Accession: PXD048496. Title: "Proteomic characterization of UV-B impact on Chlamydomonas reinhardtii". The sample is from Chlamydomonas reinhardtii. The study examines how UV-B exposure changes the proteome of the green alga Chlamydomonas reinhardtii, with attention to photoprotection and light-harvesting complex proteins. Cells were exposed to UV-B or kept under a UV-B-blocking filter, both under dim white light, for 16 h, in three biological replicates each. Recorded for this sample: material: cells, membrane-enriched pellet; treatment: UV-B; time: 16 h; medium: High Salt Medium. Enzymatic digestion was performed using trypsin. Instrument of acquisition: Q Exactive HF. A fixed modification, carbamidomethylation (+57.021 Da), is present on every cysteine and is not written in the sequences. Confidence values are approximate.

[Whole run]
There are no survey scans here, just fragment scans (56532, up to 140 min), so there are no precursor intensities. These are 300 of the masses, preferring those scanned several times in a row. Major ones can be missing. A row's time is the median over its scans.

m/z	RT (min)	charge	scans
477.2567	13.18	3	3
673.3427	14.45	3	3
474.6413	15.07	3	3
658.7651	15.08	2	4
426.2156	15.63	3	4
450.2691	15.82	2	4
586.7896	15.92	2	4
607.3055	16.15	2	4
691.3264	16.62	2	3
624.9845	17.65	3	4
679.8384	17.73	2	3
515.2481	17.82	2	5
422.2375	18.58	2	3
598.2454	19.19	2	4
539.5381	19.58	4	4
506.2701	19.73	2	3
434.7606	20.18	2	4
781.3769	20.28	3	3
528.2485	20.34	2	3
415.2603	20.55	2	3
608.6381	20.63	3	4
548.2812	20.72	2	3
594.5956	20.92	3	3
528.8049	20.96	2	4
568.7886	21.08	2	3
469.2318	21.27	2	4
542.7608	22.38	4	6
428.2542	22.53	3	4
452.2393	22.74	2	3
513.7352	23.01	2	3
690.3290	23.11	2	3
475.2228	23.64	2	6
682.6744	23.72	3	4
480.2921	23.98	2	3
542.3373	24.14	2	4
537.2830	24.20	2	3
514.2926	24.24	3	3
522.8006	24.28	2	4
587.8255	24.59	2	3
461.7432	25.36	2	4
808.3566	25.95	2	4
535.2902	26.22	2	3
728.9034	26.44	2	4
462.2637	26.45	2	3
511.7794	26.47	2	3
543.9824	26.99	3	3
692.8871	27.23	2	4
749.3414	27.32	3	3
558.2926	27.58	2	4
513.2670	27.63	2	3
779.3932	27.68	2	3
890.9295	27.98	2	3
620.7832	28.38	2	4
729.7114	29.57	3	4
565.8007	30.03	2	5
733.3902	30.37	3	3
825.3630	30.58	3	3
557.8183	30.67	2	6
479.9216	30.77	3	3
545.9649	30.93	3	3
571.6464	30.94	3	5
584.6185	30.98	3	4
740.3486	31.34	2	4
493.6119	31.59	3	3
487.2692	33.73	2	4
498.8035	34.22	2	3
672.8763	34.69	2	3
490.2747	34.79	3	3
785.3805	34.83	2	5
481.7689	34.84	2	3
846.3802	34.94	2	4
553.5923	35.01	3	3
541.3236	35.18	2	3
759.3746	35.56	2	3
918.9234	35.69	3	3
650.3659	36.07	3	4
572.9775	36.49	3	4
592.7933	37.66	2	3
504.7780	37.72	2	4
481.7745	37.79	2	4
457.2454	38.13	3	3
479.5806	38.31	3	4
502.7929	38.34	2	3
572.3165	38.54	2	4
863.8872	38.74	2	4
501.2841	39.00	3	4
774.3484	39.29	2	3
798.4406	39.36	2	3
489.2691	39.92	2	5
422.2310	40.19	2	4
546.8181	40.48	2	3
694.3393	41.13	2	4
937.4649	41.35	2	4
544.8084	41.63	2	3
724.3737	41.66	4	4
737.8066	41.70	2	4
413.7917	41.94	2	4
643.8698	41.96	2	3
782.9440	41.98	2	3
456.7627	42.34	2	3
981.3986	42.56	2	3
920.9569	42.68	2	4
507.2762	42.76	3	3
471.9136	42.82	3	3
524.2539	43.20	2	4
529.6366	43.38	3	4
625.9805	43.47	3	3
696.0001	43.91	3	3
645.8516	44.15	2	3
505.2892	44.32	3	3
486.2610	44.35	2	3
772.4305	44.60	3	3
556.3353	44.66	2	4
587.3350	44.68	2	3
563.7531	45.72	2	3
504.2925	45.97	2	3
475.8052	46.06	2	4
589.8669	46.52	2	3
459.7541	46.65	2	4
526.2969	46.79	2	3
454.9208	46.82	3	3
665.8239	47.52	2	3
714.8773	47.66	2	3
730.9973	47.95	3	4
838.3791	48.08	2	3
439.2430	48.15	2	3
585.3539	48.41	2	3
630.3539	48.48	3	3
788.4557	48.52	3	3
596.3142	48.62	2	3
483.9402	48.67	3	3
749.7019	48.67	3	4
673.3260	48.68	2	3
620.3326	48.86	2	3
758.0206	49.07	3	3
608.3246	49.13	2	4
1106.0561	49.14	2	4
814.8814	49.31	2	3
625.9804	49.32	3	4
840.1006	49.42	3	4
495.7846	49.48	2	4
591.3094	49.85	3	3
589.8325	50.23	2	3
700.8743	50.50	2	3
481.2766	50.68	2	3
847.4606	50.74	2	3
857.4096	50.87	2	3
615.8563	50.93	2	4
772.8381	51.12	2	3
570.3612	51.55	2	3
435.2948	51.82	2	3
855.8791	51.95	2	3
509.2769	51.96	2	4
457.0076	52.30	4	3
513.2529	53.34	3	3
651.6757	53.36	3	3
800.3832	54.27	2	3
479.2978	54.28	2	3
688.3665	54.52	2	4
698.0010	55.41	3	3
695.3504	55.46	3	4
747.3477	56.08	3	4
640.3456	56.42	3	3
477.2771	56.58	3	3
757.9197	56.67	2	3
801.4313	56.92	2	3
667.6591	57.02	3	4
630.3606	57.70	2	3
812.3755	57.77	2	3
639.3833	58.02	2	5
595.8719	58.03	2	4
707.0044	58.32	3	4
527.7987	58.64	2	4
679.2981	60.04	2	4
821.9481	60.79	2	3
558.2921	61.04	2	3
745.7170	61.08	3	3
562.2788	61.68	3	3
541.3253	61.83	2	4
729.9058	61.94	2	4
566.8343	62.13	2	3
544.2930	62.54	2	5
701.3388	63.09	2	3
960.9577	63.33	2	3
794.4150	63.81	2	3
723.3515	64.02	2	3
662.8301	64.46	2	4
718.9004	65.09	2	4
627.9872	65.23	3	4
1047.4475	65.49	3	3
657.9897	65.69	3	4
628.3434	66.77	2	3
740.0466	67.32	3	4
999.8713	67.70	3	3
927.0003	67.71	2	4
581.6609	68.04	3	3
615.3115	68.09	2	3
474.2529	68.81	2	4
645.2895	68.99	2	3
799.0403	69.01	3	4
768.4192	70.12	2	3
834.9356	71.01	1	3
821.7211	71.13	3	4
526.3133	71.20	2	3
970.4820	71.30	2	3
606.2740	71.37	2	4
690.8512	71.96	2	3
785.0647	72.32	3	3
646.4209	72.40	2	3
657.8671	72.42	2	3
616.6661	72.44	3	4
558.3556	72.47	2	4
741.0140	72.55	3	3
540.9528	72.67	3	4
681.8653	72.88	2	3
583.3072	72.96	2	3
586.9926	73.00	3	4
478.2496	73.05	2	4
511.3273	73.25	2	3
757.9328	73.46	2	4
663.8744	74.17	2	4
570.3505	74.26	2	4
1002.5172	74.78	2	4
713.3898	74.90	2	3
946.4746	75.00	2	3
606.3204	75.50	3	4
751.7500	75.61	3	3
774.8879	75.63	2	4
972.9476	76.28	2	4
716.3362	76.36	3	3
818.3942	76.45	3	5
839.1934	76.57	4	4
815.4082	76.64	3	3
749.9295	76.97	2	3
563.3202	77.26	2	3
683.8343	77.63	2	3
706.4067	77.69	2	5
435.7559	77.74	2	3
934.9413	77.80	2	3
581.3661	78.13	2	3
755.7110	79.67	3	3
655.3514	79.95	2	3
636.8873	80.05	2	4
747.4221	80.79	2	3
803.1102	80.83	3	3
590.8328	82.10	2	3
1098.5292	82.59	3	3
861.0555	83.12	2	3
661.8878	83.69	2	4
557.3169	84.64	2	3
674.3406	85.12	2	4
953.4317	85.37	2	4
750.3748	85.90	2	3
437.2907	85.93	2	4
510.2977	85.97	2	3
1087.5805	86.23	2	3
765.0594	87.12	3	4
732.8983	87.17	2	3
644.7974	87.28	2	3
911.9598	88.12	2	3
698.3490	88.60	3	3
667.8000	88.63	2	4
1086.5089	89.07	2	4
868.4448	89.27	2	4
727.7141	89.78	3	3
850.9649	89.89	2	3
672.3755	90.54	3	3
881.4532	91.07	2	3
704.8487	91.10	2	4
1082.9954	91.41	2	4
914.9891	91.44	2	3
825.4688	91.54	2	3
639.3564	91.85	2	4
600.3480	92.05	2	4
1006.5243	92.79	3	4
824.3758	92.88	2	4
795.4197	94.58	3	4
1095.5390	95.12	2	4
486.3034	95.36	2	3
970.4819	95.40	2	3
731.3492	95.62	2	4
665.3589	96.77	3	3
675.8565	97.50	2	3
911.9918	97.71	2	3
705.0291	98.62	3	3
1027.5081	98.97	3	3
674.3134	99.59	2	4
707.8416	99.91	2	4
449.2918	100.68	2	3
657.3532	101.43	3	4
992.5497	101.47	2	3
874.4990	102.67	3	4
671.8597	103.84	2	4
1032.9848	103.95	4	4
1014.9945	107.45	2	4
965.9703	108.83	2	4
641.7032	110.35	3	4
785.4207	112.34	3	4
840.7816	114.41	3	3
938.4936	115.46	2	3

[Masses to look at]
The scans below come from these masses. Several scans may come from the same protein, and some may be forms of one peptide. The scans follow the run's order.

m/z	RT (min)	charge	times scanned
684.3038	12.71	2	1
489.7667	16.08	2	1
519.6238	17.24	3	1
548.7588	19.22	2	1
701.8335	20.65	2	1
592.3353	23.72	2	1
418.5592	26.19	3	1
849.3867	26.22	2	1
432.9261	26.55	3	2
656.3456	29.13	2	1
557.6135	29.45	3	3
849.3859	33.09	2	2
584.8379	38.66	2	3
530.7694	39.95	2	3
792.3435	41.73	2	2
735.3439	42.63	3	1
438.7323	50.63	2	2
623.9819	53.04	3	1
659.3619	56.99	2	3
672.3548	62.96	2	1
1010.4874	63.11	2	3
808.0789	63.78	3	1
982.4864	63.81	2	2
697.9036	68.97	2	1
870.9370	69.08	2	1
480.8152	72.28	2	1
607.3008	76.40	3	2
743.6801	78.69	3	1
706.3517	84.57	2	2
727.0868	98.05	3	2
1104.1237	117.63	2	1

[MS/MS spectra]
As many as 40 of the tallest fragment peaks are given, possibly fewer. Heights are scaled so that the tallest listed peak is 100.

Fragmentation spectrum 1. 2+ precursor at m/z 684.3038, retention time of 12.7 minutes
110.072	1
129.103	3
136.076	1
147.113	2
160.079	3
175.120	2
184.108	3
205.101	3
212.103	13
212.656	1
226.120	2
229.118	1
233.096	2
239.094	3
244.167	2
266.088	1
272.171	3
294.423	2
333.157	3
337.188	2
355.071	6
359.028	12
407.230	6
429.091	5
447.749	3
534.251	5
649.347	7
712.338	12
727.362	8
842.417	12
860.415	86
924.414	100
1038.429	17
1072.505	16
Fragment ions:
- y1, 147.113
- y3, 407.230
- y6, 712.338
- y8, 924.414
- b2, 233.096
- y1-H2O, 129.103
- y8-CH4SO, 860.415
- a2, 205.101
- immonium Y, 136.076
Likeliest peptide: MTPNPDGTM[+15.9949]PYK
Conf.: 90%
From: Mitochondrial substrate carrier protein (CHLRE_16g672650v5, A0A2K3CVN0)

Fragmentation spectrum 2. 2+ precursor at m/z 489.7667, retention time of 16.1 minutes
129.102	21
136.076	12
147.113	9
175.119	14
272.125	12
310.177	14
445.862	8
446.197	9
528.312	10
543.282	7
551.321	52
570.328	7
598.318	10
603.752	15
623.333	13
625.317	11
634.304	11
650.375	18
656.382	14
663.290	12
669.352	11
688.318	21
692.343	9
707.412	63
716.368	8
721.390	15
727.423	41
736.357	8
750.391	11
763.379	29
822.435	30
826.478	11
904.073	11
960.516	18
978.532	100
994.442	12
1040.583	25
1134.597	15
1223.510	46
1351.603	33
Fragment ions:
- y1, 147.113
- y2, 310.177
- y5, 551.321
- y7, 707.412
- y8, 822.435
- b2, 272.125
- b7, 669.352
- a1, 129.102
- parent, 978.532
- immonium Y, 136.076
Likeliest peptide: [+27.9949]-KDGVGALYK
Conf.: 60%
Alternative assignments: K[+27.9949]DGVGALYK (25%)
The peaks do not settle the modification site.
From: Mitochondrial substrate carrier protein (CHLRE_16g672650v5, A0A2K3CVN0)

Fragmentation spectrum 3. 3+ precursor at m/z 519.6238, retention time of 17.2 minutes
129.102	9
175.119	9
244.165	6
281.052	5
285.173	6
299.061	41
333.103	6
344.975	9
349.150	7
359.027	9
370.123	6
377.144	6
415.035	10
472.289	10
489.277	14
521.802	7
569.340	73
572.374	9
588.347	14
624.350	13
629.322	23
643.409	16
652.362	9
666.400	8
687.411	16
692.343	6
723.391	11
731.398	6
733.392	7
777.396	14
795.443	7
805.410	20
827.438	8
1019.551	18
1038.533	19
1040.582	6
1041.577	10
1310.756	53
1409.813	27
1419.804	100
Fragment ions:
- y1, 175.119
- y4, 489.277
- y5, 588.347
- y6, 687.411
- y9, 1041.577
- y11, 1310.756
- y12, 1409.813
- b6-H2O, 723.391
Likeliest peptide: M[+15.9949]VLRPQEVVSVQR
Conf.: 99%
From: UDP-3-O-acyl-N-acetylglucosamine deacetylase (CHLRE_16g653350v5, A0A2K3CSZ9)

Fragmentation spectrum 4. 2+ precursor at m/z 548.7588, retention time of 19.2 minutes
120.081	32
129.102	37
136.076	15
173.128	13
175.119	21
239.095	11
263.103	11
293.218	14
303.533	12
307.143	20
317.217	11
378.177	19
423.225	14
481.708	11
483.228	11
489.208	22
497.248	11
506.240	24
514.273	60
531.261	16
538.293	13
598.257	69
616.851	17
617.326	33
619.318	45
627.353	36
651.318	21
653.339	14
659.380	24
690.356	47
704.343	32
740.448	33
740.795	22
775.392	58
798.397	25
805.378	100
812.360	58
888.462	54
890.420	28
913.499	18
Fragment ions:
- y2, 307.143
- y3, 378.177
- y4, 506.240
- y5, 619.318
- y6, 690.356
- y7, 805.378
- y1-H2O, 129.102
- y4-NH3, 489.208
- immonium F, 120.081
Likeliest peptide: SGFDALQACK
Conf.: 99%
From: Apple domain-containing protein (CHLRE_09g397623v5, A0A2K3DEP4)

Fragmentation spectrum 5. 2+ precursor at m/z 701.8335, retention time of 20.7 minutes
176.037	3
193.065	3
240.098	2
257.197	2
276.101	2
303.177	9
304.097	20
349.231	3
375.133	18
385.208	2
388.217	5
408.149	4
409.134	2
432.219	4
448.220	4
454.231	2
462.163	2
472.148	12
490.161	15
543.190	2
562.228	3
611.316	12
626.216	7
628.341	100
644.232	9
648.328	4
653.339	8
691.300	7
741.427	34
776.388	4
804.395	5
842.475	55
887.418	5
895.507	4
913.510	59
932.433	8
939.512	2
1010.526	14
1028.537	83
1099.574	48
Fragment ions:
- y2, 303.177
- y3, 432.219
- y5, 628.341
- y6, 741.427
- y7, 842.475
- y8, 913.510
- y9, 1028.537
- y10, 1099.574
- b1, 176.037
- b2, 304.097
- b3, 375.133
- b4, 490.161
- y5-NH3, 611.316
- y8-H2O, 895.507
- y9-H2O, 1010.526
- b2-CH4SO, 240.098
- b4-H2O, 472.148
- b5-H2O, 543.190
- b6-H2O, 644.232
- a2, 276.101
- a4, 462.163
- int PVEQ, 454.231
Likeliest peptide: [+27.9949]-M[+15.9949]QADATLPVEQR
Conf.: 90%
From: Mitochondrial substrate carrier protein (CHLRE_16g672650v5, A0A2K3CVN0)

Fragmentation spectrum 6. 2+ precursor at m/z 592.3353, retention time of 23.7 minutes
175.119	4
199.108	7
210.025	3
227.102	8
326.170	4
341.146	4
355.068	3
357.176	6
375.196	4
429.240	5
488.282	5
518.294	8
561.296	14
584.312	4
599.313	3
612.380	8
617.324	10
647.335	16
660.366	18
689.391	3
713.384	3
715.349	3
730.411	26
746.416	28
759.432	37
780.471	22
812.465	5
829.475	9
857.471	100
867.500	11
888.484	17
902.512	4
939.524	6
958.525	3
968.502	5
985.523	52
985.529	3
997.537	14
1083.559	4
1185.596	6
Fragment ions:
- y1, 175.119
- y5, 561.296
- y6, 660.366
- y7, 759.432
- y8, 888.484
- y9, 985.529
- y9-NH3, 968.502
Likeliest peptide: VVPEVVGVTER
Conf.: 99%
From: Iar1 InvA related Kinesin (iar1, Q7X931)
Probably mixed in: LDQVIELNGGK/2 at m/z 593.33, with b3 357.176, y4 375.196, y5 488.282, y6 617.324, y7 730.411, y8 829.475

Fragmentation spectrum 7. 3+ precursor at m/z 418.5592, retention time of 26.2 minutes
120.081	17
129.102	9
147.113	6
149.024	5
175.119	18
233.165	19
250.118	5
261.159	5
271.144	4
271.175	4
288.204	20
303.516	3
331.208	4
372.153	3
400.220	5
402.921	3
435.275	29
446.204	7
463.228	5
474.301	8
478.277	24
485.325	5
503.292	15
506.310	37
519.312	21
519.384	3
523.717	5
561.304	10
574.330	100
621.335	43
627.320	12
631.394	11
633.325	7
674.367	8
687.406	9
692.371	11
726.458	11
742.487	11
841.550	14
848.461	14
Fragment ions:
- y1, 175.119
- y2, 288.204
- y3, 435.275
- y4, 506.310
- y5, 621.335
- y6, 692.371
- y8, 848.461
- b4, 463.228
- b6, 633.325
- y2-NH3, 271.175
- y6-H2O, 674.367
- y10-H2O^2+, 561.304
- b4-NH3, 446.204
- a2, 250.118
- int FI-CO, 233.165
- int FI, 261.159
- immonium F, 120.081
Likeliest peptide: NYKGVADAFIR
Conf.: 99%
From: Mitochondrial substrate carrier protein (CHLRE_16g672650v5, A0A2K3CVN0)

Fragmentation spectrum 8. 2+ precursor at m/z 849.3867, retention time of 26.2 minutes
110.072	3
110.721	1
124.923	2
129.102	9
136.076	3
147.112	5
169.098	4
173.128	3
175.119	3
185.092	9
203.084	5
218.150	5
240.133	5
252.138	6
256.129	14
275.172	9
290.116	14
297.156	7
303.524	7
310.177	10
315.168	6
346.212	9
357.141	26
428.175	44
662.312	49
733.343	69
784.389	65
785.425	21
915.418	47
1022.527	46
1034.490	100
Fragment ions:
- y1, 147.112
- y2, 218.150
- y3, 346.212
- y6, 662.312
- y7, 733.343
- y10, 1034.490
- b2, 203.084
- b3, 290.116
- y1-H2O, 129.102
- int SLN-H2O, 297.156
- int SLN, 315.168
Likeliest peptide: AMSLNM[+15.9949]GMLASNDQAK
Conf.: 99%
From: Mitochondrial substrate carrier protein (CHLRE_16g672650v5, A0A2K3CVN0)

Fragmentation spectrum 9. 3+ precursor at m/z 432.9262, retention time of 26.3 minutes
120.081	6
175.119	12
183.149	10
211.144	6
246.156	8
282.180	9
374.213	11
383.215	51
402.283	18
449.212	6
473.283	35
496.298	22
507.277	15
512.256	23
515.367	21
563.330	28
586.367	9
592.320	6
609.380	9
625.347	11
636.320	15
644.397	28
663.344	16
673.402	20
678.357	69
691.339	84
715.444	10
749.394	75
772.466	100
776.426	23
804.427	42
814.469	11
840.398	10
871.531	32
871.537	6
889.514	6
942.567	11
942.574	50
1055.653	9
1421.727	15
Fragment ions:
- y3, 402.283
- y4, 515.367
- y6, 715.444
- y7, 772.466
- y8, 871.537
- y9, 942.574
- y10, 1055.653
- int PLA, 282.180
Likeliest peptide: GSPLAVGAEIVRK
Conf.: 99%
From: Mitochondrial substrate carrier protein (CHLRE_16g672650v5, A0A2K3CVN0)

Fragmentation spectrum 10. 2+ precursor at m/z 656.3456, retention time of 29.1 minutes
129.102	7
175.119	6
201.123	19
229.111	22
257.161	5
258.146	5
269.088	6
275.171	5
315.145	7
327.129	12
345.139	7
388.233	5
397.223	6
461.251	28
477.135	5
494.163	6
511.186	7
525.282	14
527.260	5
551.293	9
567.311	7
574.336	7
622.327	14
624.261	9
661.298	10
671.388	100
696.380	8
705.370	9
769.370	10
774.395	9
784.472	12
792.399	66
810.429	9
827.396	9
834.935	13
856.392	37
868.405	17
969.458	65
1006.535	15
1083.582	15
Fragment ions:
- y2, 275.171
- y3, 461.251
- y4, 574.336
- y5, 671.388
- y6, 784.472
- y1-H2O, 129.102
- y2-H2O, 257.161
- y2-NH3, 258.146
- b3-NH3, 269.088
- b5-NH3, 511.186
- int PLW, 397.223
- int PLWQ, 525.282
Likeliest peptide: NNGQNLPLWQK
Conf.: 99%
From: Mitochondrial substrate carrier protein (CHLRE_16g672650v5, A0A2K3CVN0)

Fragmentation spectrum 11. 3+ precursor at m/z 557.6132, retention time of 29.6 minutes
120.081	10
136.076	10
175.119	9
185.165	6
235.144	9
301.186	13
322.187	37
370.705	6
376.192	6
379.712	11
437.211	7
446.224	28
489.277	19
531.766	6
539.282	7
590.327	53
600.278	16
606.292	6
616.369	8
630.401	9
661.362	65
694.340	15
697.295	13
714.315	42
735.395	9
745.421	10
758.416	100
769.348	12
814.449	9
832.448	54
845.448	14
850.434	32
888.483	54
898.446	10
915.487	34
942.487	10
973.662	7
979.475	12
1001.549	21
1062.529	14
Fragment ions:
- y1, 175.119
- y5, 616.369
- y6, 745.421
- y7, 832.448
- y8, 979.475
- y7-H2O, 814.449
- y8-CH4SO, 915.487
- immonium F, 120.081
Likeliest peptide: LGIFNM[+15.9949]M[+15.9949]SEELKAR
Conf.: 90%
From: Mitochondrial substrate carrier protein (CHLRE_16g672650v5, A0A2K3CVN0)

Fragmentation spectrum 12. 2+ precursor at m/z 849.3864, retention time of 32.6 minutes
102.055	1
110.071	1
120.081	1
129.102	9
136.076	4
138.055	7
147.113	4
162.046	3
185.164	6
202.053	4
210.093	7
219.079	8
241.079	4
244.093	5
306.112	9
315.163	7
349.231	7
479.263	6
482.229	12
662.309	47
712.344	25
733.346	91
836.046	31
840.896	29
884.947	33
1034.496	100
The same precursor as scan 8, but 6 min later. A modification may sit on another residue here, which would move the fragments between the two sites. The peaks in common include scan 8's y1, y6, y7 and y10.
Fragment ions:
- y1, 147.113
- y6, 662.309
- y7, 733.346
- y10, 1034.496
- b2, 219.079
- b3, 306.112
- y1-H2O, 129.102
- int DQ, 244.093
- int SLN, 315.163
Likeliest peptide: AM[+15.9949]SLNMGMLASNDQAK
Conf.: 90%
From: Mitochondrial substrate carrier protein (CHLRE_16g672650v5, A0A2K3CVN0)

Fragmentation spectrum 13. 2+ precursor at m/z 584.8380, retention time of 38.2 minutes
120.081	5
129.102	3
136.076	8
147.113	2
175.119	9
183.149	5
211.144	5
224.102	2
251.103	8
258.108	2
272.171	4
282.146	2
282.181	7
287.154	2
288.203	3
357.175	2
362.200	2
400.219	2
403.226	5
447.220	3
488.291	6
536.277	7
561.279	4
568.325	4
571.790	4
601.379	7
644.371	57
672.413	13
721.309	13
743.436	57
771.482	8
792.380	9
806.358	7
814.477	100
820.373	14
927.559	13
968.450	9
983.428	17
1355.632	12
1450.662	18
Against scan 9, this peptide measures about 128.10 Da lighter. Shifted by that mass: that scan's y7 to 644.371 (y6 here), y8 to 743.436 (y7 here), y9 to 814.477 (y8 here), y10 to 927.559 (y9 here).
Fragment ions:
- y1, 175.119
- y6, 644.371
- y7, 743.436
- y8, 814.477
- y9, 927.559
- b3-H2O, 224.102
- int PL-CO, 183.149
- int PL, 211.144
- int GAE, 258.108
- int PLA, 282.181
- int VGAE, 357.175
Likeliest peptide: GSPLAVGAEIVR
Conf.: 90%
From: Mitochondrial substrate carrier protein (CHLRE_16g672650v5, A0A2K3CVN0)

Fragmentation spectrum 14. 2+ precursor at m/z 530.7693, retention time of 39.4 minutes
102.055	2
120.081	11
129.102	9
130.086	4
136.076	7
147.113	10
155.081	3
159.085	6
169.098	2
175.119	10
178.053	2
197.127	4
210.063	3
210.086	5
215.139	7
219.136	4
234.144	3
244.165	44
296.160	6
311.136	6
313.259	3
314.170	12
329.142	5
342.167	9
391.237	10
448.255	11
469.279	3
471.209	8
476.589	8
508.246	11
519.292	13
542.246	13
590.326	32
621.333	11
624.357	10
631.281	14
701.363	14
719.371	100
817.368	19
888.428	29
Fragment ions:
- y1, 147.113
- y2, 244.165
- y3, 391.237
- y4, 448.255
- y5, 519.292
- y6, 590.326
- y7, 719.371
- b3, 342.167
- b4, 471.209
- b5, 542.246
- b8, 817.368
- y1-H2O, 129.102
- y1-NH3, 130.086
- y7-H2O, 701.363
- a3, 314.170
- immonium E, 102.055
- immonium F, 120.081
Likeliest peptide: [+27.9949]-EAIEAAGFPK
Conf.: 90%
From: Mitochondrial substrate carrier protein (CHLRE_16g672650v5, A0A2K3CVN0)

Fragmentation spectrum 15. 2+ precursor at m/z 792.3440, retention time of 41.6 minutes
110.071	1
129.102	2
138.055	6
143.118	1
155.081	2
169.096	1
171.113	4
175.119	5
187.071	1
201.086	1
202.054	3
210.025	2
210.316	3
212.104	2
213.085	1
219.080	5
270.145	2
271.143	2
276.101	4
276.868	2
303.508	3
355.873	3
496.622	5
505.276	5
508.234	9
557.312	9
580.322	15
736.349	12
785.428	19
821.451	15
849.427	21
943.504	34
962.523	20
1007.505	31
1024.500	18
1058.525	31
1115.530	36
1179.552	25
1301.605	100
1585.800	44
Fragment ions:
- y1, 175.119
- y3, 508.234
- y5, 736.349
- y6, 849.427
- y8, 1007.505
- y10, 1179.552
- b2, 219.080
- b3, 276.101
- y6-CH4SO, 785.428
- y8-CH4SO, 943.504
- y9-CH4SO, 1058.525
- b2-CH4SO, 155.081
- b3-CH4SO, 212.104
Likeliest peptide: AM[+15.9949]GEGDSALDIM[+15.9949]WR
Conf.: 99%
From: 40S ribosomal protein S21 (CHLRE_03g203450v5, A8IXG3)

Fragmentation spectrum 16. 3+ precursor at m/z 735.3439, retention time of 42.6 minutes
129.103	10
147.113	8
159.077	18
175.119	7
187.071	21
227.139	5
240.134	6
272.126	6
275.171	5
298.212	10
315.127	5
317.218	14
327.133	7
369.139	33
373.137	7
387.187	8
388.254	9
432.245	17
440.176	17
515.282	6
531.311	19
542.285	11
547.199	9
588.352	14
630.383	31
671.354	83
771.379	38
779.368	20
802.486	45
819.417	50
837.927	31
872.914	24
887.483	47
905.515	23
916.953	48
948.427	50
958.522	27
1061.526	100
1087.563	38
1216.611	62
Fragment ions:
- y1, 147.113
- y3, 317.218
- y4, 432.245
- y5, 531.311
- y6, 630.383
- y8, 887.483
- y9, 958.522
- y10, 1087.563
- y11, 1216.611
- b2, 187.071
- b4, 373.137
- y1-H2O, 129.103
- a2, 159.077
- int AAE, 272.126
- int EEK, 387.187
Likeliest peptide: DAGESAAEEKEEAQEVVDGLK
Conf.: 99%
From: GDT1 family protein (CHLRE_02g084350v5, A0A2K3E0S4)

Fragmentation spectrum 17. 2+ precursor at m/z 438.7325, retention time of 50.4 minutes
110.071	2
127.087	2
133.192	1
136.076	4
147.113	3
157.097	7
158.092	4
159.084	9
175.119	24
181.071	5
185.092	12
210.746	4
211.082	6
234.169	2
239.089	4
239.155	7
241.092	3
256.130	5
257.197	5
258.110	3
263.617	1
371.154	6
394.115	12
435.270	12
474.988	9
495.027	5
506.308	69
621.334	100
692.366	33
Compared with scan 7, the neutral mass is about 377.21 Da lighter. Recurring here: that scan's y1, y3, y4, y5 and y6.
Fragment ions:
- y1, 175.119
- y3, 435.270
- y4, 506.308
- y5, 621.334
- y6, 692.366
- b2, 185.092
- b3, 256.130
- b4, 371.154
- y1-NH3, 158.092
- a2, 157.097
- int ADA, 258.110
Likeliest peptide: [+27.9949]-GVADAFIR
Conf.: 90%
From: Mitochondrial substrate carrier protein (CHLRE_16g672650v5, A0A2K3CVN0)

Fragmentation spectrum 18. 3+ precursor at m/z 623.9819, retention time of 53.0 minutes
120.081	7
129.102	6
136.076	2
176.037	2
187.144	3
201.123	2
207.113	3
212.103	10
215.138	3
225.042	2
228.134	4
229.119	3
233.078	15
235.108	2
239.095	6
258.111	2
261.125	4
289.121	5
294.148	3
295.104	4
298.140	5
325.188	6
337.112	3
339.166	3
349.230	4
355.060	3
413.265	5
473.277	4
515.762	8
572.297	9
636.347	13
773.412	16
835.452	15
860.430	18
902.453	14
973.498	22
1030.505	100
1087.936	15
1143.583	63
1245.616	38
Fragment ions: none made
Likeliest peptide: not identified

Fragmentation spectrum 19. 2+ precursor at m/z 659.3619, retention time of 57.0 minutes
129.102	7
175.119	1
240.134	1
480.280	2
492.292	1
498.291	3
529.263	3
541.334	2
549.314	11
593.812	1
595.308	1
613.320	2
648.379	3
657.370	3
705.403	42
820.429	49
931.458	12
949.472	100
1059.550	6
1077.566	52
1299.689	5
Fragment ions:
- y1, 175.119
- y4, 492.292
- y5, 549.314
- y6, 648.379
- y7, 705.403
- y8, 820.429
- y9, 949.472
- y10, 1077.566
- b4, 498.291
- b5, 613.320
- y9-H2O, 931.458
- y10-H2O, 1059.550
- b4-H2O, 480.280
- b5-H2O, 595.308
Likeliest peptide: [+27.9949]-IVKEDGVGGLFR
Conf.: 85%
Alternative assignments: none of these (15%)
From: Mitochondrial substrate carrier protein (CHLRE_16g672650v5, A0A2K3CVN0)

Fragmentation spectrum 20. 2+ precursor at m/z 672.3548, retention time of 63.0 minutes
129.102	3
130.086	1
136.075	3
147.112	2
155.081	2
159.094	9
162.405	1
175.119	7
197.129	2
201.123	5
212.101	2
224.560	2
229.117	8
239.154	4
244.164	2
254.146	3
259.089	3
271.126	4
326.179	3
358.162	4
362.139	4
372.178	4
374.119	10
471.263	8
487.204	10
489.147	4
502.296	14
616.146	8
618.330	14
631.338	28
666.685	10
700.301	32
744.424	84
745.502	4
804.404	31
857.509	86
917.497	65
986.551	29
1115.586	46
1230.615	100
Fragment ions:
- y1, 175.119
- y4, 502.296
- y5, 631.338
- y6, 744.424
- y7, 857.509
- y8, 986.551
- y9, 1115.586
- y10, 1230.615
- b2, 229.117
- b3, 358.162
- b4, 487.204
- a2, 201.123
- int EEI, 372.178
- int DEE, 374.119
Likeliest peptide: IDEEILEEVVR
Conf.: 99%
From: non-specific serine/threonine protein kinase (CHLRE_04g211600v5, A0A2K3DU06)

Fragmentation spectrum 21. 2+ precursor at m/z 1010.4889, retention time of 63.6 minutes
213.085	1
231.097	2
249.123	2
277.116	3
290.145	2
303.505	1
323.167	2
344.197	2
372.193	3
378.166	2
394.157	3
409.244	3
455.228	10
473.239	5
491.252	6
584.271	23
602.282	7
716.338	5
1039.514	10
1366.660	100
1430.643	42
Fragment ions:
- y2, 290.145
- y14, 1430.643
- b4, 491.252
- y14-CH4SO, 1366.660
- b3-H2O, 344.197
- b4-H2O, 473.239
- int TFE, 378.166
Likeliest peptide: LTFEVPGPAVEGAM[+15.9949]SLDDR
Conf.: 60%
Alternative assignments: none of these (40%)
From: CCB1 (CHLRE_16g662150v5, A5H8H8), if the peptide is right

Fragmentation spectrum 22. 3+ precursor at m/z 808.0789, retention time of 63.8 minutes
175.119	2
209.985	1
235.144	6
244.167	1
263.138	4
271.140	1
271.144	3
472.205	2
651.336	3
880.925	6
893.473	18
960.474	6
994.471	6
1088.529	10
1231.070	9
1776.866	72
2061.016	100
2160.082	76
Fragment ions:
- y1, 175.119
- y5, 651.336
- y7, 893.473
- y15, 1776.866
- y18, 2061.016
- y19, 2160.082
- b2, 263.138
- a2, 235.144
- int VGN, 271.140
Likeliest peptide: VYVGNLPSGIREEDLETEFVR
Conf.: 90%
From: Uncharacterized protein (CHLRE_17g712000v5, A8JDG6)

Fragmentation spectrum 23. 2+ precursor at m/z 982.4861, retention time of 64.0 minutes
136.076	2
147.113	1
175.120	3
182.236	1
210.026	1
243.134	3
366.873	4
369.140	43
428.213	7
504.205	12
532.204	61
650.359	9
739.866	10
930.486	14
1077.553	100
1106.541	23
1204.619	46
Fragment ions:
- y1, 147.113
- y9, 1077.553
- b3, 369.140
- b4, 532.204
- a4, 504.205
- int LE, 243.134
- int PSDK, 428.213
- immonium Y, 136.076
Likeliest peptide: [-17.0265]-QEQYLEIPSDKIEFNK
Conf.: 90%
From: phosphoglycerate mutase (2,3-diphosphoglycerate-independent) (CHLRE_06g272050v5, A8HVU5)

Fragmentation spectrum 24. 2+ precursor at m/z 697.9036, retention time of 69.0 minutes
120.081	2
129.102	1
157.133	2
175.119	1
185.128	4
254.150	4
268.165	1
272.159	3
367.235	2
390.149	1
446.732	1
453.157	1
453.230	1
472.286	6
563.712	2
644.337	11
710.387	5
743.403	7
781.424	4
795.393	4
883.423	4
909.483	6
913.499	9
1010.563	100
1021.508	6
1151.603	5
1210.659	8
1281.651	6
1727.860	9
Fragment ions:
- y1, 175.119
- y4, 472.286
- y6, 644.337
- y7, 743.403
- y9, 913.499
- y12, 1210.659
- b2, 185.128
- b3, 272.159
- b11, 1010.563
- b3-H2O, 254.150
- b4-H2O, 367.235
- a2, 157.133
- int IPG, 268.165
Likeliest peptide: ALSIPGIVGDSPLR
Conf.: 99%
From: GDT1 family protein (CHLRE_02g084350v5, A0A2K3E0S4)

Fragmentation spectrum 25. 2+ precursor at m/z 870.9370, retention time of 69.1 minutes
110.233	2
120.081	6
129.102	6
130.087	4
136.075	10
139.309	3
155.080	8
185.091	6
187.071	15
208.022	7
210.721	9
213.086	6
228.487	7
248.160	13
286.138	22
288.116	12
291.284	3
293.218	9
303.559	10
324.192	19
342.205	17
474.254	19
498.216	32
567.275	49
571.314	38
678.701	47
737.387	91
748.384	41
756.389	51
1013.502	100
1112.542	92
Fragment ions:
- y5, 567.275
- y7, 737.387
- y9, 1013.502
- y10, 1112.542
- b3, 288.116
- y1-H2O, 129.102
- y1-NH3, 130.087
- b2-H2O, 213.086
- b5-H2O, 498.216
- int GE, 187.071
- int GEV, 286.138
- immonium F, 120.081
- immonium Y, 136.075
Likeliest peptide: ETGEVIVFEGIYAADK
Conf.: 90%
From: CCB1 (CHLRE_16g662150v5, A5H8H8)

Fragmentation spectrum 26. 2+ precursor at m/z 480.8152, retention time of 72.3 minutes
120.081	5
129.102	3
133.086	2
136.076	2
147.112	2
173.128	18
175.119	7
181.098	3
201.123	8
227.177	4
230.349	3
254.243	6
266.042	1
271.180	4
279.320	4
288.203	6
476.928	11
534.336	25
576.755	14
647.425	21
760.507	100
Fragment ions:
- y1, 175.119
- y2, 288.203
- y4, 534.336
- y5, 647.425
- y6, 760.507
- b2, 201.123
- y2-NH3, 271.180
- a2, 173.128
- int LL, 227.177
- immonium F, 120.081
Likeliest peptide: TVLLFVIR
Conf.: 99%
From: Protein ROOT HAIR DEFECTIVE 3 homolog (CHLRE_10g439600v5, A0A2K3DAF4)

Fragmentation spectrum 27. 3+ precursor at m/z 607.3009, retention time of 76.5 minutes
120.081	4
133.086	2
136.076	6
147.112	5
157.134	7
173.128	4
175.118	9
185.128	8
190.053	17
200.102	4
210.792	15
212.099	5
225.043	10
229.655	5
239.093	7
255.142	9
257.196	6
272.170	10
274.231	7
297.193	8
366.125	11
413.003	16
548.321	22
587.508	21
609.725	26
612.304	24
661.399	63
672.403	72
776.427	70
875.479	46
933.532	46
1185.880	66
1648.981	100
Fragment ions:
- y1, 175.118
- y2, 272.170
- y4, 548.321
- y5, 661.399
- y6, 776.427
- b1, 190.053
- y2-NH3, 255.142
- immonium Y, 136.076
Likeliest peptide: [+42.0106]-M[+15.9949]INDEGQVVDLYIPR
Conf.: 90%
From: 40S ribosomal protein S21 (CHLRE_03g203450v5, A8IXG3)

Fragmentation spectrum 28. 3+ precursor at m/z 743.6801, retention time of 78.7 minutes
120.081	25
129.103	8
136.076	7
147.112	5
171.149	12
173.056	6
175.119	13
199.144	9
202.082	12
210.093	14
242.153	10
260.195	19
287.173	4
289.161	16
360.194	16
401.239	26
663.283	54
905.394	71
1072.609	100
Fragment ions:
- y1, 175.119
- y2, 289.161
- y5, 663.283
- y7, 905.394
- b2, 199.144
- a2, 171.149
- immonium F, 120.081
Likeliest peptide: VVSSAEELTNFFNQCVDNR
Conf.: 90%
From: Iar1 InvA related Kinesin (iar1, Q7X931)

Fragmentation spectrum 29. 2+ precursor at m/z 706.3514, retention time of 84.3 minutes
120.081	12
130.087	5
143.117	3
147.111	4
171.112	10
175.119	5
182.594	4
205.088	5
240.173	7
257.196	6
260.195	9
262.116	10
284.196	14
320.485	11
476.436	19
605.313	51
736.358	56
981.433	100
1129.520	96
Fragment ions:
- y1, 147.111
- y2, 260.195
- y5, 605.313
- y6, 736.358
- y8, 981.433
- b2, 171.112
- b3, 284.196
- y1-NH3, 130.087
- a2, 143.117
- int FN, 262.116
- immonium F, 120.081
Likeliest peptide: LGIFNMMSEELK
Conf.: 99%
From: Mitochondrial substrate carrier protein (CHLRE_16g672650v5, A0A2K3CVN0)

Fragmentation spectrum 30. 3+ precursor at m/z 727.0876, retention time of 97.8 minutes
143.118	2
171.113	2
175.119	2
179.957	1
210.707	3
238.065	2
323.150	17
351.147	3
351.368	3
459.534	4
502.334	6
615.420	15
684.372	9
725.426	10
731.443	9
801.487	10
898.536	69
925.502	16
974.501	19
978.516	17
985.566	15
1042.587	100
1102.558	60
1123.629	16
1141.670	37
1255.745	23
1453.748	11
Fragment ions:
- y1, 175.119
- y4, 502.334
- y5, 615.420
- y7, 801.487
- y8, 898.536
- y9, 985.566
- y10, 1042.587
- b2, 171.113
- b9, 684.372
- b12, 925.502
- a2, 143.118
Likeliest peptide: AVAGLSAGGIGALVGSPADLTLIR
Conf.: 90%
From: Mitochondrial substrate carrier protein (CHLRE_16g672650v5, A0A2K3CVN0)

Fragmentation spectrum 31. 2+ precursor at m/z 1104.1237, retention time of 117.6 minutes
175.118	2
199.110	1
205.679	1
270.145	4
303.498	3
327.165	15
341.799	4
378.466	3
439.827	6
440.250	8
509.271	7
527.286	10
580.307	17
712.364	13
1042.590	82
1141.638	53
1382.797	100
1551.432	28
Fragment ions:
- y1, 175.118
- y10, 1042.590
- y11, 1141.638
- y14, 1382.797
- b2, 199.110
- b3, 270.145
- b4, 327.165
- b5, 440.250
- b6, 527.286
- b9, 712.364
- b6-H2O, 509.271
- b7-H2O, 580.307
Likeliest peptide: [+27.9949]-AVAGLSAGGIGALVGSPADLTLIR
Conf.: 40%
Alternative assignments: none of these (60%)
From: Mitochondrial substrate carrier protein (CHLRE_16g672650v5, A0A2K3CVN0), if the peptide is right

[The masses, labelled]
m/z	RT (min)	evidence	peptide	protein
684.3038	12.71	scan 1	MTPNPDGTM[+15.9949]PYK	Mitochondrial substrate carrier protein (A0A2K3CVN0)
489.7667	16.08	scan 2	[+27.9949]-KDGVGALYK (site uncertain)	Mitochondrial substrate carrier protein (A0A2K3CVN0)
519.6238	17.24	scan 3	M[+15.9949]VLRPQEVVSVQR	UDP-3-O-acyl-N-acetylglucosamine deacetylase (A0A2K3CSZ9)
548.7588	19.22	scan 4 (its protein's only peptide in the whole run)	SGFDALQACK	Apple domain-containing protein (A0A2K3DEP4) (rests on one peptide)
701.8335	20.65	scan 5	[+27.9949]-M[+15.9949]QADATLPVEQR	Mitochondrial substrate carrier protein (A0A2K3CVN0)
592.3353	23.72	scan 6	VVPEVVGVTER	iar1
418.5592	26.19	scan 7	NYKGVADAFIR	Mitochondrial substrate carrier protein (A0A2K3CVN0)
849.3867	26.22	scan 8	AMSLNM[+15.9949]GMLASNDQAK	Mitochondrial substrate carrier protein (A0A2K3CVN0)
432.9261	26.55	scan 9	GSPLAVGAEIVRK	Mitochondrial substrate carrier protein (A0A2K3CVN0)
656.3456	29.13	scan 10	NNGQNLPLWQK	Mitochondrial substrate carrier protein (A0A2K3CVN0)
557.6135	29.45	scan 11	LGIFNM[+15.9949]M[+15.9949]SEELKAR	Mitochondrial substrate carrier protein (A0A2K3CVN0)
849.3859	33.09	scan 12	AM[+15.9949]SLNMGMLASNDQAK	Mitochondrial substrate carrier protein (A0A2K3CVN0)
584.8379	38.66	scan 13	GSPLAVGAEIVR	Mitochondrial substrate carrier protein (A0A2K3CVN0)
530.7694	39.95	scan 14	[+27.9949]-EAIEAAGFPK	Mitochondrial substrate carrier protein (A0A2K3CVN0)
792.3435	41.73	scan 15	AM[+15.9949]GEGDSALDIM[+15.9949]WR	40S ribosomal protein S21 (A8IXG3)
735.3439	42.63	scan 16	DAGESAAEEKEEAQEVVDGLK	GDT1 family protein (A0A2K3E0S4)
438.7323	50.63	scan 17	[+27.9949]-GVADAFIR	Mitochondrial substrate carrier protein (A0A2K3CVN0)
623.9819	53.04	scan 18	unknown	-
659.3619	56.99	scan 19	[+27.9949]-IVKEDGVGGLFR	Mitochondrial substrate carrier protein (A0A2K3CVN0)
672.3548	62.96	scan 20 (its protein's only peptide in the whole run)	IDEEILEEVVR	non-specific serine/threonine protein kinase (A0A2K3DU06) (rests on one peptide)
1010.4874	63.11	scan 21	LTFEVPGPAVEGAM[+15.9949]SLDDR (uncertain)	CCB1 (A5H8H8), if the peptide is right
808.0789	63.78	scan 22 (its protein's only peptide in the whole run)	VYVGNLPSGIREEDLETEFVR	Uncharacterized protein (A8JDG6) (rests on one peptide)
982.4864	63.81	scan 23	[-17.0265]-QEQYLEIPSDKIEFNK	phosphoglycerate mutase (2,3-diphosphoglycerate-independent) (A8HVU5)
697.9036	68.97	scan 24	ALSIPGIVGDSPLR	GDT1 family protein (A0A2K3E0S4)
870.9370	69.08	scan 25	ETGEVIVFEGIYAADK	CCB1 (A5H8H8)
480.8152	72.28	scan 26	TVLLFVIR	Protein ROOT HAIR DEFECTIVE 3 homolog (A0A2K3DAF4)
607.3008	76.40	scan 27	[+42.0106]-M[+15.9949]INDEGQVVDLYIPR	40S ribosomal protein S21 (A8IXG3)
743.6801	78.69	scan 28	VVSSAEELTNFFNQCVDNR	iar1
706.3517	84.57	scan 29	LGIFNMMSEELK	Mitochondrial substrate carrier protein (A0A2K3CVN0)
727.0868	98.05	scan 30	AVAGLSAGGIGALVGSPADLTLIR	Mitochondrial substrate carrier protein (A0A2K3CVN0)
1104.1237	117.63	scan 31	[+27.9949]-AVAGLSAGGIGALVGSPADLTLIR (only a guess)	Mitochondrial substrate carrier protein (A0A2K3CVN0), if the peptide is right

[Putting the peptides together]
- Scans 1, 2, 5, 7, 8, 9, 10, 11, 12, 13, 14, 17, 19, 29 and 30: 14 peptides of Mitochondrial substrate carrier protein (CHLRE_16g672650v5, A0A2K3CVN0). These scans cover residues 23-43, 60-120, 122-144, 153-178 and 212-223 of its 275 residues. Scan 31 may belong here too.
- Scans 6 and 28: 2 peptides of Iar1 InvA related Kinesin (iar1, Q7X931). These scans cover residues 209-238 of its 1009 residues.
- Scans 15 and 27: 2 peptides of 40S ribosomal protein S21 (CHLRE_03g203450v5, A8IXG3). These scans cover residues 1-15 and 60-73 of its 82 residues.
- Scans 16 and 24: 2 peptides of GDT1 family protein (CHLRE_02g084350v5, A0A2K3E0S4). These scans cover residues 24-37 and 132-152 of its 246 residues.